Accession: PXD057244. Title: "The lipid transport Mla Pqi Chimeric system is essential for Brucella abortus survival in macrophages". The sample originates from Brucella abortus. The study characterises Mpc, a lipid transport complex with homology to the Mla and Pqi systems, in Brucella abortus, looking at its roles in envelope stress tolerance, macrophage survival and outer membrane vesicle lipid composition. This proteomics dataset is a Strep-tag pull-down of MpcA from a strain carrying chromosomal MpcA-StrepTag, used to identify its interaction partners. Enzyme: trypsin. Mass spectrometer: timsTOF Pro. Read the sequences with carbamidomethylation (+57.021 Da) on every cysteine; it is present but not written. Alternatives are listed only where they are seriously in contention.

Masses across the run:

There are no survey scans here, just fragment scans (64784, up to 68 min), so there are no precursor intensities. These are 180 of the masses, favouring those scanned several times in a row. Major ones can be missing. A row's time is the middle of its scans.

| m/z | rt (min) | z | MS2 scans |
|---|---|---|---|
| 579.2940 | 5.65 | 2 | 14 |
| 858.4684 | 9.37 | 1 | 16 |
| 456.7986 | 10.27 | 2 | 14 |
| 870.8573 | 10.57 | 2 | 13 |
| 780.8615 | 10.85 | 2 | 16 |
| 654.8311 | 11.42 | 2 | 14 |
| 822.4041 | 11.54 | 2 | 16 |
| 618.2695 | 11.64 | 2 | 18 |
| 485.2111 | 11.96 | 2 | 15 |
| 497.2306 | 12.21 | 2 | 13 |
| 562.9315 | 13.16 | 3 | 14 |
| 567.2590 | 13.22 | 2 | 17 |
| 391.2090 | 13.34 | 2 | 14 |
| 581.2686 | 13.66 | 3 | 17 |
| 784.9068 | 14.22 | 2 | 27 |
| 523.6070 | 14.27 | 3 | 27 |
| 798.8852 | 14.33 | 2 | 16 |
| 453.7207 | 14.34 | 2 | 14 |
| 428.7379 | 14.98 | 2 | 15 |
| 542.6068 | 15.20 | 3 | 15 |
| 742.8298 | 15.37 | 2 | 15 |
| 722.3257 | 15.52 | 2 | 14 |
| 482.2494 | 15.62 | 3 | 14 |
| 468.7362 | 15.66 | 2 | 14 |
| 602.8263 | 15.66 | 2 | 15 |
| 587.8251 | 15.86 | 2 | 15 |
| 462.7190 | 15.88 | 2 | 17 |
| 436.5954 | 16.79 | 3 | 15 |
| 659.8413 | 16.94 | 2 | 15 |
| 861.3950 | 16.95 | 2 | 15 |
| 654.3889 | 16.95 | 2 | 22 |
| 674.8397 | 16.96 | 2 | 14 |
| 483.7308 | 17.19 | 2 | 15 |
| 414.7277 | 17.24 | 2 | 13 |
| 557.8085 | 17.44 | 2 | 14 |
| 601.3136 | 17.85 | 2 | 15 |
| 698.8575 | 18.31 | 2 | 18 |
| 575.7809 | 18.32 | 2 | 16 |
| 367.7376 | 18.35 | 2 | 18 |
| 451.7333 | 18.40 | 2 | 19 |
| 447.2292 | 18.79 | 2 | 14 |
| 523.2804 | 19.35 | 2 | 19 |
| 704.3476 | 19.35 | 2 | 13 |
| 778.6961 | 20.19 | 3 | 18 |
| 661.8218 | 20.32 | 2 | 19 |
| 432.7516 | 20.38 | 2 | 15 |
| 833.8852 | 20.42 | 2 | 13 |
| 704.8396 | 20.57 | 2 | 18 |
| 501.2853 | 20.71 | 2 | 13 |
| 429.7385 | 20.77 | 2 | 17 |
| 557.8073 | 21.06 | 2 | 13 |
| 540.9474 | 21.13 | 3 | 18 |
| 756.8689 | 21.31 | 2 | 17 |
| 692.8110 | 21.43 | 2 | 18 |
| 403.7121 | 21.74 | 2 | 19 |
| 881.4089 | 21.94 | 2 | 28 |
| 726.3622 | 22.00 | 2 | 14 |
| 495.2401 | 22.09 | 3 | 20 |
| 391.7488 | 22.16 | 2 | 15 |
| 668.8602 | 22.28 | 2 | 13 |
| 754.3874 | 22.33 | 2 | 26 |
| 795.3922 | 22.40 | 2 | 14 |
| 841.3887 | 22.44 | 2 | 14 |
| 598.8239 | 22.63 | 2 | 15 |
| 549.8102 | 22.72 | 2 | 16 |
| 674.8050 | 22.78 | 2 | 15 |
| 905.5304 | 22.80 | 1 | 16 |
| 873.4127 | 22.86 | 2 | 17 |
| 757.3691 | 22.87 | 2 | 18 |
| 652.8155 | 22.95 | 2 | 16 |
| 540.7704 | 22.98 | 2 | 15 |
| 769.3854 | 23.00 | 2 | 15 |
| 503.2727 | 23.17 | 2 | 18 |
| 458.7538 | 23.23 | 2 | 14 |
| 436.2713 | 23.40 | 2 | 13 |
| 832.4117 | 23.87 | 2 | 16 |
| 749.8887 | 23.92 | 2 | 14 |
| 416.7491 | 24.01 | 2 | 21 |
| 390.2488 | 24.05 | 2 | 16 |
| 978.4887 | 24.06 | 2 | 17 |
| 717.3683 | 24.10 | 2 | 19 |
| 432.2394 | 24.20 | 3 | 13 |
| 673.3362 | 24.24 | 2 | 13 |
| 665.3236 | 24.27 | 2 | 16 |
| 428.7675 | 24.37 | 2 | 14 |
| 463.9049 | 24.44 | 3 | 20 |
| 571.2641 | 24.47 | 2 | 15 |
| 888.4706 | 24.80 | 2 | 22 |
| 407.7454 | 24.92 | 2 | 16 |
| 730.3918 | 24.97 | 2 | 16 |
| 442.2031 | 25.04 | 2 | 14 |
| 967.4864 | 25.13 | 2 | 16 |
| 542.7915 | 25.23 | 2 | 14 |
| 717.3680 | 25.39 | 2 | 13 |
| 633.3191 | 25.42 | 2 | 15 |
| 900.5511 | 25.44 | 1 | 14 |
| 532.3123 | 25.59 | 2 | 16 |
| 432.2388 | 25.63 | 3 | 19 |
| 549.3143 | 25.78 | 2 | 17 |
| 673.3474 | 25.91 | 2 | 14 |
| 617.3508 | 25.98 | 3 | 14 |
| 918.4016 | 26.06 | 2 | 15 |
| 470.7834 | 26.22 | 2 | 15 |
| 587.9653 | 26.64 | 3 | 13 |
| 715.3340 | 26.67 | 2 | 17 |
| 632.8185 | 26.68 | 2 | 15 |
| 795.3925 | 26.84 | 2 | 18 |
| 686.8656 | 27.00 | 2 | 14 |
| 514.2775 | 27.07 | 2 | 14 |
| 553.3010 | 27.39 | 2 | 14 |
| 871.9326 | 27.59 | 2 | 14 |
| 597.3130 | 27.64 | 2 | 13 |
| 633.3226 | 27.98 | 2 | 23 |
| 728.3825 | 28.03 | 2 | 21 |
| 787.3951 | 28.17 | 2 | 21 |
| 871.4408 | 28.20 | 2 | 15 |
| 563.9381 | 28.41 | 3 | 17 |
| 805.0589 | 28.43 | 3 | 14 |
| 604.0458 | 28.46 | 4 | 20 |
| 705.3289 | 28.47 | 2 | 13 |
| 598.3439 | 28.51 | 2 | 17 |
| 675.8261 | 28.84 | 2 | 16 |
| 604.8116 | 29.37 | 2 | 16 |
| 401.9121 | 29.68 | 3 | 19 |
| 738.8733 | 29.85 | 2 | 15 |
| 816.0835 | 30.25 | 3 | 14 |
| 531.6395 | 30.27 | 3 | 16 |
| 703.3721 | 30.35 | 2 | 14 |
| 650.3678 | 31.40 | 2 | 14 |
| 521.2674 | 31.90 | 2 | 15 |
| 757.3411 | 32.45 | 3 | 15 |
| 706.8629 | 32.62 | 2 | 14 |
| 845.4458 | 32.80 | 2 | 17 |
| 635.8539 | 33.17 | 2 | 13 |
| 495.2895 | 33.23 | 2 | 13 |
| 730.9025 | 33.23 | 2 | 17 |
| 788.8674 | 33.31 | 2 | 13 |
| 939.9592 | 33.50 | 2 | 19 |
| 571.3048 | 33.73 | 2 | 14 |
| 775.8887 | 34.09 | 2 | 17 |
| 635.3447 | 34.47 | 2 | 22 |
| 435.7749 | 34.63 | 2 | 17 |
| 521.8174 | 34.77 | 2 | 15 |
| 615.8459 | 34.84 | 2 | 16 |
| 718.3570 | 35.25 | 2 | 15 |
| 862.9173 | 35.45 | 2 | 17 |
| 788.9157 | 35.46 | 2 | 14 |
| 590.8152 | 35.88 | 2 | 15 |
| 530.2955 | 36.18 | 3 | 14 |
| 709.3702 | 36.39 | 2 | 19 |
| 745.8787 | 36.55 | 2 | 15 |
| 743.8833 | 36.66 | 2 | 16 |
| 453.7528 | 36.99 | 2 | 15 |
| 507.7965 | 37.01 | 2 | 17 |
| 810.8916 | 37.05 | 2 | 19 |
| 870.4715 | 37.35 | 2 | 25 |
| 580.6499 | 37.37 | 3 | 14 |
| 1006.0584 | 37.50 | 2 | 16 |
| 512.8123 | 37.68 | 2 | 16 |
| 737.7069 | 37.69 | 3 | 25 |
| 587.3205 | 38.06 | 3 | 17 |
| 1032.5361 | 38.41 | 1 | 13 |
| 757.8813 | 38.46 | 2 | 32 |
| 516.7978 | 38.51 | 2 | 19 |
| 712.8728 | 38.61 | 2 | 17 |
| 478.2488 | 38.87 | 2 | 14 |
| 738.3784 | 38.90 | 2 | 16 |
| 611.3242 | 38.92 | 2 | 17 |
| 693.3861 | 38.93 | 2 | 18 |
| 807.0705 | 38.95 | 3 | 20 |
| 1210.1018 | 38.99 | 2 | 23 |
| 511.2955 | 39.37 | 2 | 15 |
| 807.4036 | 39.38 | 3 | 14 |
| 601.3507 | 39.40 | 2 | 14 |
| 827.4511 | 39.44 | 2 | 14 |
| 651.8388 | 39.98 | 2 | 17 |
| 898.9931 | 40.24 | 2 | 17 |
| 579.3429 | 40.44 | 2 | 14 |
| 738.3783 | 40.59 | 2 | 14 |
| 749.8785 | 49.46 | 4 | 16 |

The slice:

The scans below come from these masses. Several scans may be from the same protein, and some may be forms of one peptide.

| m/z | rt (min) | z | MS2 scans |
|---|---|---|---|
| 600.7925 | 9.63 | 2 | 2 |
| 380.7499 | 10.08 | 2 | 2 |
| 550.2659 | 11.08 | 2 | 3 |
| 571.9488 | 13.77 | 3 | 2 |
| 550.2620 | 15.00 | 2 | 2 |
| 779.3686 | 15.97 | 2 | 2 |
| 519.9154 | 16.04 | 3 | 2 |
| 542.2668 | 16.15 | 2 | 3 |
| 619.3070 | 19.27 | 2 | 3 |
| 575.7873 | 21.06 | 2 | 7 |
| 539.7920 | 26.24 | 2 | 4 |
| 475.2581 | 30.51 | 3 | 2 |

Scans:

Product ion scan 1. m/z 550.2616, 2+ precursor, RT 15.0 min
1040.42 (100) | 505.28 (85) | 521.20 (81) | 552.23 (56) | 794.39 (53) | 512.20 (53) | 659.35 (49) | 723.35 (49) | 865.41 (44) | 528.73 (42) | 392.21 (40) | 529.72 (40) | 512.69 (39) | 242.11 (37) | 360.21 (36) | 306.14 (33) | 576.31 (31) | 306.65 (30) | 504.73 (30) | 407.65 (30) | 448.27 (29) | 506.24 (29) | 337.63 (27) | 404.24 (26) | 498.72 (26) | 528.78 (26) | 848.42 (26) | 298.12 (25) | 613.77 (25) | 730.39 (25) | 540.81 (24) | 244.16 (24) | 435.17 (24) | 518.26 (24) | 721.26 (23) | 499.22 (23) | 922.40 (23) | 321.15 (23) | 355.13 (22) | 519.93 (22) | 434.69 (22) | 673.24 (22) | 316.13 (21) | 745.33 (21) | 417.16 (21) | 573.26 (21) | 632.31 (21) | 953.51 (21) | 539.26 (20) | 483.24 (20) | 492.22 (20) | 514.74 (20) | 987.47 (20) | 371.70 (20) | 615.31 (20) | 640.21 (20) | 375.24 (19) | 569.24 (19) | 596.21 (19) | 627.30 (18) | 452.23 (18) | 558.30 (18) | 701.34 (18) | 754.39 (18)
Suggested sequence: AYAAM[Oxidation]ATSAAR
ID confidence: near certain, 99%
Annotated peaks:
- 505.28: y5
- 794.39: y8
- 659.35: y7-CH4SO
- 723.35: y7
- 865.41: y9
- 306.14: b3
- 576.31: y6
- 730.39: y8-CH4SO
- 632.31: b7-CH4SO
- 514.74: y10(2+)
- 558.30: y6-H2O

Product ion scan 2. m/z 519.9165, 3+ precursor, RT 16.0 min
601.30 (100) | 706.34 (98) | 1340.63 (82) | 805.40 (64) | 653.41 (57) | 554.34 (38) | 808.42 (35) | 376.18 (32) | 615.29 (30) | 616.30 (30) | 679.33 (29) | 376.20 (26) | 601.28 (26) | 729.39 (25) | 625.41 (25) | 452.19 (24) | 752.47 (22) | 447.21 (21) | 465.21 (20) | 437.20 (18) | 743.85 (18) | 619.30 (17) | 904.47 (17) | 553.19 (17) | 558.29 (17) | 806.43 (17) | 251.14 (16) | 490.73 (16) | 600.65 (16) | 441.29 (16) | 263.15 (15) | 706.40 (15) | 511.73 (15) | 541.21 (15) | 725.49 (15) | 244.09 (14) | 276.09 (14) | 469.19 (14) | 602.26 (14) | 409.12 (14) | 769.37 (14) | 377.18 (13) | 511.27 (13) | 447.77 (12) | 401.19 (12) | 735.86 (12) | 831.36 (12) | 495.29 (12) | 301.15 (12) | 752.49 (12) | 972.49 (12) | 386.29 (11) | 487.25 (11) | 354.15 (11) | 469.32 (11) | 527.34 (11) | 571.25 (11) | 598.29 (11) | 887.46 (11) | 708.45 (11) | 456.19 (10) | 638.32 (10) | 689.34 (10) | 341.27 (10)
Suggested sequence: AEQDAAGWKPAEER
ID confidence: very likely, 90%
Annotated peaks:
- 601.30: y5
- 1340.63: y12-NH3
- 615.29: y11(2+)
- 679.33: y12(2+)
- 729.39: y6
- 743.85: y13(2+)
- 301.15: y5(2+)
- 972.49: y8
Likely interfering peptide: RVLQGVVVSDKNDK [z=3] - y3 376.18, b5 554.34, y5 619.30, b6 653.41, y6 706.34, y7 805.40, y8 904.47

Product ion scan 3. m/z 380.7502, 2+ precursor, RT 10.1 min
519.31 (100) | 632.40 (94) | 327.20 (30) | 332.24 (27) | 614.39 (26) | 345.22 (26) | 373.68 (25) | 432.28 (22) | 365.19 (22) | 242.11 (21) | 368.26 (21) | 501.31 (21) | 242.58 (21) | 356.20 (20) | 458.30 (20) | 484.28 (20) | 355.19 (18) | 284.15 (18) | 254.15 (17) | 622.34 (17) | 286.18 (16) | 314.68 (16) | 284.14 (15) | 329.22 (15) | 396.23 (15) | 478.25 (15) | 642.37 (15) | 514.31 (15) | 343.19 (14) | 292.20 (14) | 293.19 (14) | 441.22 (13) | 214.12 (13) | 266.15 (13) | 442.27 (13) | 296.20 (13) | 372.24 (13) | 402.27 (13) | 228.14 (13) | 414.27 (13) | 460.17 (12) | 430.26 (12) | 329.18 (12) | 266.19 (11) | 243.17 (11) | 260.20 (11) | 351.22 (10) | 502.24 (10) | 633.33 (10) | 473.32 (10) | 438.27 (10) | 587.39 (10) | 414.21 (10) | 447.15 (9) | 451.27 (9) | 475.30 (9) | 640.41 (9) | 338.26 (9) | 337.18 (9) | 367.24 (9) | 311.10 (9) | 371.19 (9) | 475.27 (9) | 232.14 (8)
Suggested sequence: KISTALK
ID confidence: near certain, 99%
Annotated peaks:
- 519.31: y5
- 632.40: y6
- 614.39: b6
- 432.28: y4
- 501.31: b5
- 484.28: b5-NH3
- 329.22: b3
- 372.24: precursor-NH3(2+)
- 402.27: a4
- 414.27: y4-H2O
- 430.26: b4
- 243.17: y2-NH3
- 260.20: y2

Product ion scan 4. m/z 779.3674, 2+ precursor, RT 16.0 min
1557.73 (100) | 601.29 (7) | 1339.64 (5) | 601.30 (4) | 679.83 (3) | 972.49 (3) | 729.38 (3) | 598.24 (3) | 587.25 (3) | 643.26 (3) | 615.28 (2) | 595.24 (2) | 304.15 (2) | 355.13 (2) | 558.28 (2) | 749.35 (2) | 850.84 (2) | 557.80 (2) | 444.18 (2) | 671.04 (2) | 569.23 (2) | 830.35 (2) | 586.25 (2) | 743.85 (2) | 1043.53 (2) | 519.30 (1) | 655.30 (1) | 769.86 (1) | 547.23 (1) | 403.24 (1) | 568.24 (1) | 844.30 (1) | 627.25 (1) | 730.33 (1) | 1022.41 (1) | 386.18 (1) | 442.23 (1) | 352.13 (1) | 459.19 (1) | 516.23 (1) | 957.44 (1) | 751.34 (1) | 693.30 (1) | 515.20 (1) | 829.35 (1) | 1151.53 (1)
The same neutral mass as scan 2, in a different charge state and at about the same time. The peaks in common include that scan's y5, y6, y8 and y13(2+).
Suggested sequence: AEQDAAGWKPAEER
ID confidence: near certain, 99%
Annotated peaks:
- 1557.73: precursor
- 601.29: y5
- 1339.64: y12-H2O
- 972.49: y8
- 729.38: y6
- 643.26: b7
- 444.18: b4
- 569.23: b6-NH3
- 586.25: b6
- 743.85: y13(2+)
- 1043.53: y9
- 568.24: b6-H2O
- 957.44: b9
- 515.20: b5
- 829.35: b8

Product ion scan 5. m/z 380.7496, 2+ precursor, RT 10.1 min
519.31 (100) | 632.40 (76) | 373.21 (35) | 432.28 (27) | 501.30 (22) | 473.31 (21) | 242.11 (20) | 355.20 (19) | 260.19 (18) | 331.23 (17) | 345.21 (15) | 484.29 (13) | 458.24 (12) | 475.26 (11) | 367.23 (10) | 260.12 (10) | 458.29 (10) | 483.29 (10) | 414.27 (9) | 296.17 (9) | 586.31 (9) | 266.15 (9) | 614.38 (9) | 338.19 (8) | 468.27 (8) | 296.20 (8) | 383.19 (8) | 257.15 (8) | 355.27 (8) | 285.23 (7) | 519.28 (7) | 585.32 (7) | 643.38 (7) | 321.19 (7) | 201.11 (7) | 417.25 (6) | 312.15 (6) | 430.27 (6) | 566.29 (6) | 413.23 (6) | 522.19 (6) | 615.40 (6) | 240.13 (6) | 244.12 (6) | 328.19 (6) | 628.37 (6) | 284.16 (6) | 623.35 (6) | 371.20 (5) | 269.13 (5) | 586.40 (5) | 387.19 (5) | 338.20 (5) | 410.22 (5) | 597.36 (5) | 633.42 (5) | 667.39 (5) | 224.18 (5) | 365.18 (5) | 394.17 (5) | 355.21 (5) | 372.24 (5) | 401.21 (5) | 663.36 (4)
Same precursor as scan 3 and at about the same time. Shared peaks include that scan's b5, b6, y2, y4, y5 and y6.
Suggested sequence: KISTALK
ID confidence: near certain, 99%
Annotated peaks:
- 519.31: y5
- 632.40: y6
- 373.21: int. ISTA
- 432.28: y4
- 501.30: b5
- 242.11: int. STA-H2O
- 260.19: y2
- 331.23: y3
- 484.29: b5-NH3
- 260.12: int. STA
- 483.29: b5-H2O
- 414.27: y4-H2O
- 614.38: b6
- 430.27: b4
- 413.23: b4-NH3
- 597.36: b6-NH3
- 224.18: b2-H2O
- 372.24: precursor-NH3(2+)

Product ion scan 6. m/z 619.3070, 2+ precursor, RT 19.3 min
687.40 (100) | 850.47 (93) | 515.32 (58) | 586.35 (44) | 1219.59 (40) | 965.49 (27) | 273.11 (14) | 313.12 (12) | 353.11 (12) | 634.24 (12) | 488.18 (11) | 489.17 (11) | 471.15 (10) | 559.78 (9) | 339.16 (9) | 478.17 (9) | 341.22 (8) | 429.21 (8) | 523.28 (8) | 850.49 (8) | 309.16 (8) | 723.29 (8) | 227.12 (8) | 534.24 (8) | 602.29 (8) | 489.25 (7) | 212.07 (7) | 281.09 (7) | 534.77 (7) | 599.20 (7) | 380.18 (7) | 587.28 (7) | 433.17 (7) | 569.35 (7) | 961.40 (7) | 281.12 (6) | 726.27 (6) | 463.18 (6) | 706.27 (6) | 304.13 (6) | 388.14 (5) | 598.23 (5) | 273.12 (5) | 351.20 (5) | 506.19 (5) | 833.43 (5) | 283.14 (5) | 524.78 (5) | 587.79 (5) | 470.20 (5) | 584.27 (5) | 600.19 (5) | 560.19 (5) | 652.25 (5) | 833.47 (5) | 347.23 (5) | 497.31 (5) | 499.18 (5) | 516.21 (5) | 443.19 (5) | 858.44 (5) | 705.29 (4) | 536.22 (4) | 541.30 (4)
Suggested sequence: GNTDYTAPASIK
ID confidence: near certain, 99%
Annotated peaks:
- 687.40: y7
- 850.47: y8
- 515.32: y5
- 586.35: y6
- 965.49: y9
- 634.24: b6-H2O
- 723.29: b7
- 961.40: b10-NH3
- 706.27: b7-NH3
- 388.14: b4
- 273.12: b3
- 652.25: b6
- 347.23: y3
- 497.31: y5-H2O
- 705.29: b7-H2O

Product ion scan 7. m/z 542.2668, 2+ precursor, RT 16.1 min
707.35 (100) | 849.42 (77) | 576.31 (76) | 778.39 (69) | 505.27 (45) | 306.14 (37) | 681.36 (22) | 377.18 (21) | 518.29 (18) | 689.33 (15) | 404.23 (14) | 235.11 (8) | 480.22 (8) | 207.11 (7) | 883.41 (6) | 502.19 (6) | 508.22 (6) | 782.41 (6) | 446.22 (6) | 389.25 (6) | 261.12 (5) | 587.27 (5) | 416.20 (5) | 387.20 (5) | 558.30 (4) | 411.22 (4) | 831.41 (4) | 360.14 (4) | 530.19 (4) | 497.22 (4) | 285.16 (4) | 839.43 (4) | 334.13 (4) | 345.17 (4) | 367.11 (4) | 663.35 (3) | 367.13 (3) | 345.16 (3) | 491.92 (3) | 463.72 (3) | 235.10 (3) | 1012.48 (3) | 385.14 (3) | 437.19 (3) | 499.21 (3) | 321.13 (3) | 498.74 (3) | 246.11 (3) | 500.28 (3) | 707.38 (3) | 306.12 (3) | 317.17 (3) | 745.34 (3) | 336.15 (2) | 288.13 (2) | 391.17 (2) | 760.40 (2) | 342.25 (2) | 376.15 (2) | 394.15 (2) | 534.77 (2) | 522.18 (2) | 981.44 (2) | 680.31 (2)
Relative to scan 1, the neutral mass is about 15.99 Da lighter. Recurring here: scan 1's b3, y5 and y6. Moved by the same mass: that scan's y7 to 707.35, y8 to 778.39, y9 to 849.42.
Suggested sequence: AYAAMATSAAR
ID confidence: near certain, 99%
Annotated peaks:
- 707.35: y7
- 849.42: y9
- 576.31: y6
- 778.39: y8
- 505.27: y5
- 306.14: b3
- 377.18: b4
- 689.33: y7-H2O
- 404.23: y4
- 235.11: b2
- 508.22: b5
- 416.20: y9-H2O(2+)
- 387.20: y4-NH3
- 558.30: y6-H2O
- 831.41: y9-H2O
- 345.17: y7-H2O(2+)
- 345.16: int. AAMA
- 1012.48: y10
- 437.19: int. YAAM
- 288.13: b3-H2O
- 680.31: b7

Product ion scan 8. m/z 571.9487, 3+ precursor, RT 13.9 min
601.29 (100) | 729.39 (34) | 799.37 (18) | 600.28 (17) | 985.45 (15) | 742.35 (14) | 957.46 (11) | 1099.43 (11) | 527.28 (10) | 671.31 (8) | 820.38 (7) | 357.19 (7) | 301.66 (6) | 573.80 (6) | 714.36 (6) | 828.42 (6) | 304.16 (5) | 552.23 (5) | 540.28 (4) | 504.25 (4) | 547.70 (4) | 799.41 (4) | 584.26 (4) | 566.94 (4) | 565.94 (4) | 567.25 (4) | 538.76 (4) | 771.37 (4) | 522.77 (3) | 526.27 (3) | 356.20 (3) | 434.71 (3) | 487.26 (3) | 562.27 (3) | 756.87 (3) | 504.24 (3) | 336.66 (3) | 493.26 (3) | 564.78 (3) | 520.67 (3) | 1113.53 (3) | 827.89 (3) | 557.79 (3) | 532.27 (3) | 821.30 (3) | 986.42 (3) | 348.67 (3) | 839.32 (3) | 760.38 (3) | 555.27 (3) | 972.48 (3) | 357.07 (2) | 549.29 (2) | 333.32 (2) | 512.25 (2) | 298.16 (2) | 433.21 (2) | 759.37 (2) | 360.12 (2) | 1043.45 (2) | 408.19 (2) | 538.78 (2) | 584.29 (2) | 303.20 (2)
Relative to scan 2, the neutral mass is about 156.10 Da heavier. Shared peaks include that scan's y5, y6 and y8.
Suggested sequence: RAEQDAAGWKPAEER
ID confidence: near certain, 99%
Annotated peaks:
- 601.29: y5
- 729.39: y6
- 799.37: b8
- 600.28: b5
- 985.45: b9
- 742.35: b7
- 957.46: a9
- 671.31: b6
- 357.19: b3
- 304.16: y2
- 584.26: y5-NH3
- 565.94: precursor-H2O(3+)
- 771.37: a8
- 356.20: y6-H2O(2+)
- 504.24: y4
- 1113.53: b10
- 557.79: y10(2+)
- 972.48: y8
- 433.21: y3

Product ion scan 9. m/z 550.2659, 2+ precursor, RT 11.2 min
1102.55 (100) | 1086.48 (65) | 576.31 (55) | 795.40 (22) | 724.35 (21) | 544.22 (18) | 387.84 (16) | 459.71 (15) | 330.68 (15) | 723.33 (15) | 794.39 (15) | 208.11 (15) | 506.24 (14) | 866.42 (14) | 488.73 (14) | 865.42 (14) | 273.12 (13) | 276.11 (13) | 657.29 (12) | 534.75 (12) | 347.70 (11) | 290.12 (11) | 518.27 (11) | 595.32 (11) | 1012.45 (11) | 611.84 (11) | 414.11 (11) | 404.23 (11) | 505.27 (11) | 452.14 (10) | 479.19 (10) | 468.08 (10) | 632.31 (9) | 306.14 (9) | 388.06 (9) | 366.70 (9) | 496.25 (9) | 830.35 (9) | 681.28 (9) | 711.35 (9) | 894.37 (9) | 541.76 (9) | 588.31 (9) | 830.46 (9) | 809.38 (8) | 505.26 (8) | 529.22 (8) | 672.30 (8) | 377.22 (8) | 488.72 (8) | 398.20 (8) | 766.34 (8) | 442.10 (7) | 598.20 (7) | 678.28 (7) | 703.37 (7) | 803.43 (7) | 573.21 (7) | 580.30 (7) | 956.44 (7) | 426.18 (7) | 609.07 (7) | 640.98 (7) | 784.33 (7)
The same precursor as scan 1, but 4 min earlier. The peaks in common include that scan's b3, y5, y6, y7, y8 and y9.
Suggested sequence: AYAAM[Oxidation]ATSAAR
ID confidence: near certain, 99%
Annotated peaks:
- 576.31: y6
- 723.33: y7
- 794.39: y8
- 506.24: y10-NH3(2+)
- 866.42: y9 iso1
- 865.42: y9
- 404.23: y4
- 505.27: y5
- 306.14: b3
- 541.76: precursor-NH3(2+)
- 678.28: b7-H2O

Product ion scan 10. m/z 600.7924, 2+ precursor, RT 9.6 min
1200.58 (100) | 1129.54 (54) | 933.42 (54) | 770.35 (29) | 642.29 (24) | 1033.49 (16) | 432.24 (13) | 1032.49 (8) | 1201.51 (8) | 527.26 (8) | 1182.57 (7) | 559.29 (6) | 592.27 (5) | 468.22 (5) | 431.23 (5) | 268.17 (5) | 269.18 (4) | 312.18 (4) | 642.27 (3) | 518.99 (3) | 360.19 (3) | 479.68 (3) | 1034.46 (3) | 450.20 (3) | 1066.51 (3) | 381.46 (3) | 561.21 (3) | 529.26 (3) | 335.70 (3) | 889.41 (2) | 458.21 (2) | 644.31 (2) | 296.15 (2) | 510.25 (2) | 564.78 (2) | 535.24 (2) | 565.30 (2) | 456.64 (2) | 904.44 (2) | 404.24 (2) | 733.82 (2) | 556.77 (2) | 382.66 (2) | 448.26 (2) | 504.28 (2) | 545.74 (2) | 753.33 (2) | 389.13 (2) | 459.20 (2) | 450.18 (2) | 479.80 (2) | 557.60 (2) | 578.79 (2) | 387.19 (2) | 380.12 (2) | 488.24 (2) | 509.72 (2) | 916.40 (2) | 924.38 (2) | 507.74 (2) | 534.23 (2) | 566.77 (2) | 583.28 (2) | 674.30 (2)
Suggested sequence: APVYQDGSAHR
ID confidence: near certain, 99%
Annotated peaks:
- 1200.58: precursor
- 1129.54: y10
- 933.42: y8
- 770.35: y7
- 642.29: y6
- 1032.49: y9
- 527.26: y5
- 559.29: b5
- 592.27: precursor-NH3(2+)
- 431.23: b4
- 268.17: b3
- 312.18: y2
- 360.19: int. PVY
- 889.41: b9
- 458.21: y8-H2O(2+)
- 753.33: y7-NH3
- 916.40: y8-NH3
- 507.74: y9-H2O(2+)
- 674.30: b6

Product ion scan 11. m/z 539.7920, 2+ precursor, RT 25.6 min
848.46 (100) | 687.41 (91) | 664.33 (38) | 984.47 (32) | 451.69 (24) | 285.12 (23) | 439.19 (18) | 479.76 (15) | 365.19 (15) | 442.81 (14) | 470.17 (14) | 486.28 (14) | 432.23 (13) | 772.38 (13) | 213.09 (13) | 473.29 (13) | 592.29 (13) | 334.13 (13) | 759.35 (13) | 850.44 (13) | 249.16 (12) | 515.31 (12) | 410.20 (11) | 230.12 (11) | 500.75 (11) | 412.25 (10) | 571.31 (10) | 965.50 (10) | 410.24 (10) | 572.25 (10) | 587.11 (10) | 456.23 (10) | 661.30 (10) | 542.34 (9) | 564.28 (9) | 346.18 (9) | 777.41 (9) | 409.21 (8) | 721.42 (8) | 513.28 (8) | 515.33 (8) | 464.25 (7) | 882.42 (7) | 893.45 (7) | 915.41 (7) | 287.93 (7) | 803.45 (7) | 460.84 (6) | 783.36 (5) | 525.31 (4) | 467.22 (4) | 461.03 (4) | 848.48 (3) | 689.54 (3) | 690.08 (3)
Suggested sequence: LDYTAPASIK
ID confidence: toss-up, 40%
Annotated peaks:
- 687.41: y7
- 249.16: y5-H2O(2+)
- 515.31: y5
- 965.50: y9

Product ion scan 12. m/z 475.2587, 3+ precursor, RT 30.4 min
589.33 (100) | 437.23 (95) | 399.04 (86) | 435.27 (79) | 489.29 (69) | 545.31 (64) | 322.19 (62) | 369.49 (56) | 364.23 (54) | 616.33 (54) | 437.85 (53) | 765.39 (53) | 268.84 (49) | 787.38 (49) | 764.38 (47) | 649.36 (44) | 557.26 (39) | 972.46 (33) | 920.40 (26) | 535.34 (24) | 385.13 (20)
Suggested sequence: IHLAVDDATLAER
ID confidence: very likely, 90%
Annotated peaks:
- 589.33: y5
- 435.27: b4
- 322.19: int. HLA
- 364.23: b3
- 764.38: b7
- 649.36: b6
- 972.46: y9-NH3

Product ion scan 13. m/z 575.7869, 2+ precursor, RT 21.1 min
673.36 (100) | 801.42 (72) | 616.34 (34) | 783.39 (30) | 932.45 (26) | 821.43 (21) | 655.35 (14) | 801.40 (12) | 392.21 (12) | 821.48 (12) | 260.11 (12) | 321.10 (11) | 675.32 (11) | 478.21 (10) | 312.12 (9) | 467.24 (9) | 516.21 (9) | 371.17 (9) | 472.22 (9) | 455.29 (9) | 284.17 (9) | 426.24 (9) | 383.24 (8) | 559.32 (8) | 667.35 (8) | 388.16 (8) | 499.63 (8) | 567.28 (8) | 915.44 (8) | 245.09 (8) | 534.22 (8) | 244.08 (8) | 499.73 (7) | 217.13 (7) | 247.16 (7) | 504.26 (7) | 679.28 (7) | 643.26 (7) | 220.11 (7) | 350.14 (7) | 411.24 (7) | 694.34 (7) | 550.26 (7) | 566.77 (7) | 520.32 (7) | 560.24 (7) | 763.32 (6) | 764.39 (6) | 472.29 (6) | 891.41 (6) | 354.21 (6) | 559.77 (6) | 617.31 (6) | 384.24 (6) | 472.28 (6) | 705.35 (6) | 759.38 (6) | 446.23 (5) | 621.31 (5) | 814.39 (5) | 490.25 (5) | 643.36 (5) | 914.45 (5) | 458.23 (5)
Suggested sequence: AFMQGGSTPVR
ID confidence: near certain, 99%
Annotated peaks:
- 673.36: y7
- 801.42: y8
- 616.34: y6
- 932.45: y9
- 655.35: y7-H2O
- 392.21: y8-H2O(2+)
- 260.11: int. MQ
- 478.21: b4
- 559.32: y5
- 567.28: precursor-NH3(2+)
- 915.44: y9-NH3
- 679.28: b7
- 566.77: precursor-H2O(2+)
- 472.29: y4
- 354.21: y3-NH3
- 914.45: y9-H2O
- 458.23: y9-NH3(2+)

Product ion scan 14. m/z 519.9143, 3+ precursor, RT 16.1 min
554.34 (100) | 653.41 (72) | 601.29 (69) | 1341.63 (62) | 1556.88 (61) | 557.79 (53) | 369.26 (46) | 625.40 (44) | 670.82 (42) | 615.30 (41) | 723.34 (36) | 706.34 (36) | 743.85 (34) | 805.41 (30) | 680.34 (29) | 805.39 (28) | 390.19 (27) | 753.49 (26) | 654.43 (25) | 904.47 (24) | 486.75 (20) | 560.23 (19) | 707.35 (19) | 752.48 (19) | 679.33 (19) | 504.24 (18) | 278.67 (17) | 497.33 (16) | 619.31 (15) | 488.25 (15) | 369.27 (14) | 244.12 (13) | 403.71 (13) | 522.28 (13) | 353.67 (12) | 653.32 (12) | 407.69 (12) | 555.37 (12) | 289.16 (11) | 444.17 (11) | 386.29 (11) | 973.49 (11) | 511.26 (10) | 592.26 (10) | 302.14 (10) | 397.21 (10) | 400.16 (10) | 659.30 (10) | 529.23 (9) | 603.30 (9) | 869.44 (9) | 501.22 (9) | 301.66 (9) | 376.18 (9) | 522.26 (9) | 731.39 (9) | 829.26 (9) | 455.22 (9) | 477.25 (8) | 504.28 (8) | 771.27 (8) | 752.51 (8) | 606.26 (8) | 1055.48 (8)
Same neutral mass as scan 4, in a different charge state and at about the same time. Recurring here: that scan's b4, y5 and y13(2+).
Suggested sequence: AEQDAAGWKPAEER
ID confidence: near certain, 99%
Annotated peaks:
- 601.29: y5
- 557.79: y10(2+)
- 670.82: y12-NH3(2+)
- 615.30: y11(2+)
- 743.85: y13(2+)
- 486.75: y8(2+)
- 679.33: y12(2+)
- 504.24: y4
- 444.17: b4
- 522.26: y9(2+)
Likely interfering peptide: RVLQGVVVSDKNDK [z=3] - b3 369.26, y3 376.18, b5 554.34, b6 653.41, y6 706.34, y8 904.47

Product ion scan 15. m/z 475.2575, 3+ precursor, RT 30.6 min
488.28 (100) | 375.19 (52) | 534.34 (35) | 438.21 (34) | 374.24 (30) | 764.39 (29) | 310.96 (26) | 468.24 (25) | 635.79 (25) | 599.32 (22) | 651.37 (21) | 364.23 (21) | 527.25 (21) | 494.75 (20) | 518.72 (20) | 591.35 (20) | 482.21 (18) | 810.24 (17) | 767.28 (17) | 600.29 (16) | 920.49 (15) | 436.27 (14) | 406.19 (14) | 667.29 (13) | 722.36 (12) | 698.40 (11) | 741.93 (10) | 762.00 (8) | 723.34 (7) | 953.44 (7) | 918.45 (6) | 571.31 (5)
Suggested sequence: IHLAVDDATLAER
ID confidence: very likely, 90%
Annotated peaks:
- 488.28: y4
- 375.19: y3
- 534.34: b5
- 764.39: b7
- 364.23: b3
- 918.45: b9-H2O
- 571.31: y5-H2O

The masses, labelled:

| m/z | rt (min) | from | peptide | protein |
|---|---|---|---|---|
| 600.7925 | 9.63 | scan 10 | APVYQDGSAHR | Uncharacterized protein (Q57EX3) |
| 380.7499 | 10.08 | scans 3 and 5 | KISTALK | ilvD |
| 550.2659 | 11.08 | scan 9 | AYAAM[Oxidation]ATSAAR | ilvD |
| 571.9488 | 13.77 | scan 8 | RAEQDAAGWKPAEER | ilvD |
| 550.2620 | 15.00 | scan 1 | AYAAM[Oxidation]ATSAAR | ilvD |
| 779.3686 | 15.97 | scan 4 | AEQDAAGWKPAEER | ilvD |
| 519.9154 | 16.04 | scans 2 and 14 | AEQDAAGWKPAEER | ilvD |
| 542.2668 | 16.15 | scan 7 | AYAAMATSAAR | ilvD |
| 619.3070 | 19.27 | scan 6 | GNTDYTAPASIK | Uncharacterized protein (Q57EX3) |
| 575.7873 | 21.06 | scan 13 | AFMQGGSTPVR | Uncharacterized protein (Q57EX3) |
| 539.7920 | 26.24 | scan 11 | LDYTAPASIK (only a guess) | a variant or close relative of Uncharacterized protein (Q57EX3), if the peptide is right |
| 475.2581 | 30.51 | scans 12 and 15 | IHLAVDDATLAER | ilvD |

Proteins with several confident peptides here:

- Scans 1, 2, 3, 4, 5, 7, 8, 9, 12, 14 and 15: 5 peptides of Dihydroxy-acid dehydratase (ilvD, Q57FS2). These scans cover residues 556-583 and 586-603 of its 611 residues.
- Scans 6, 10 and 13: 3 peptides of Uncharacterized protein (BruAb1_0414, Q57EX3). These scans cover residues 49-82 of its 90 residues. Scan 11 may belong here too.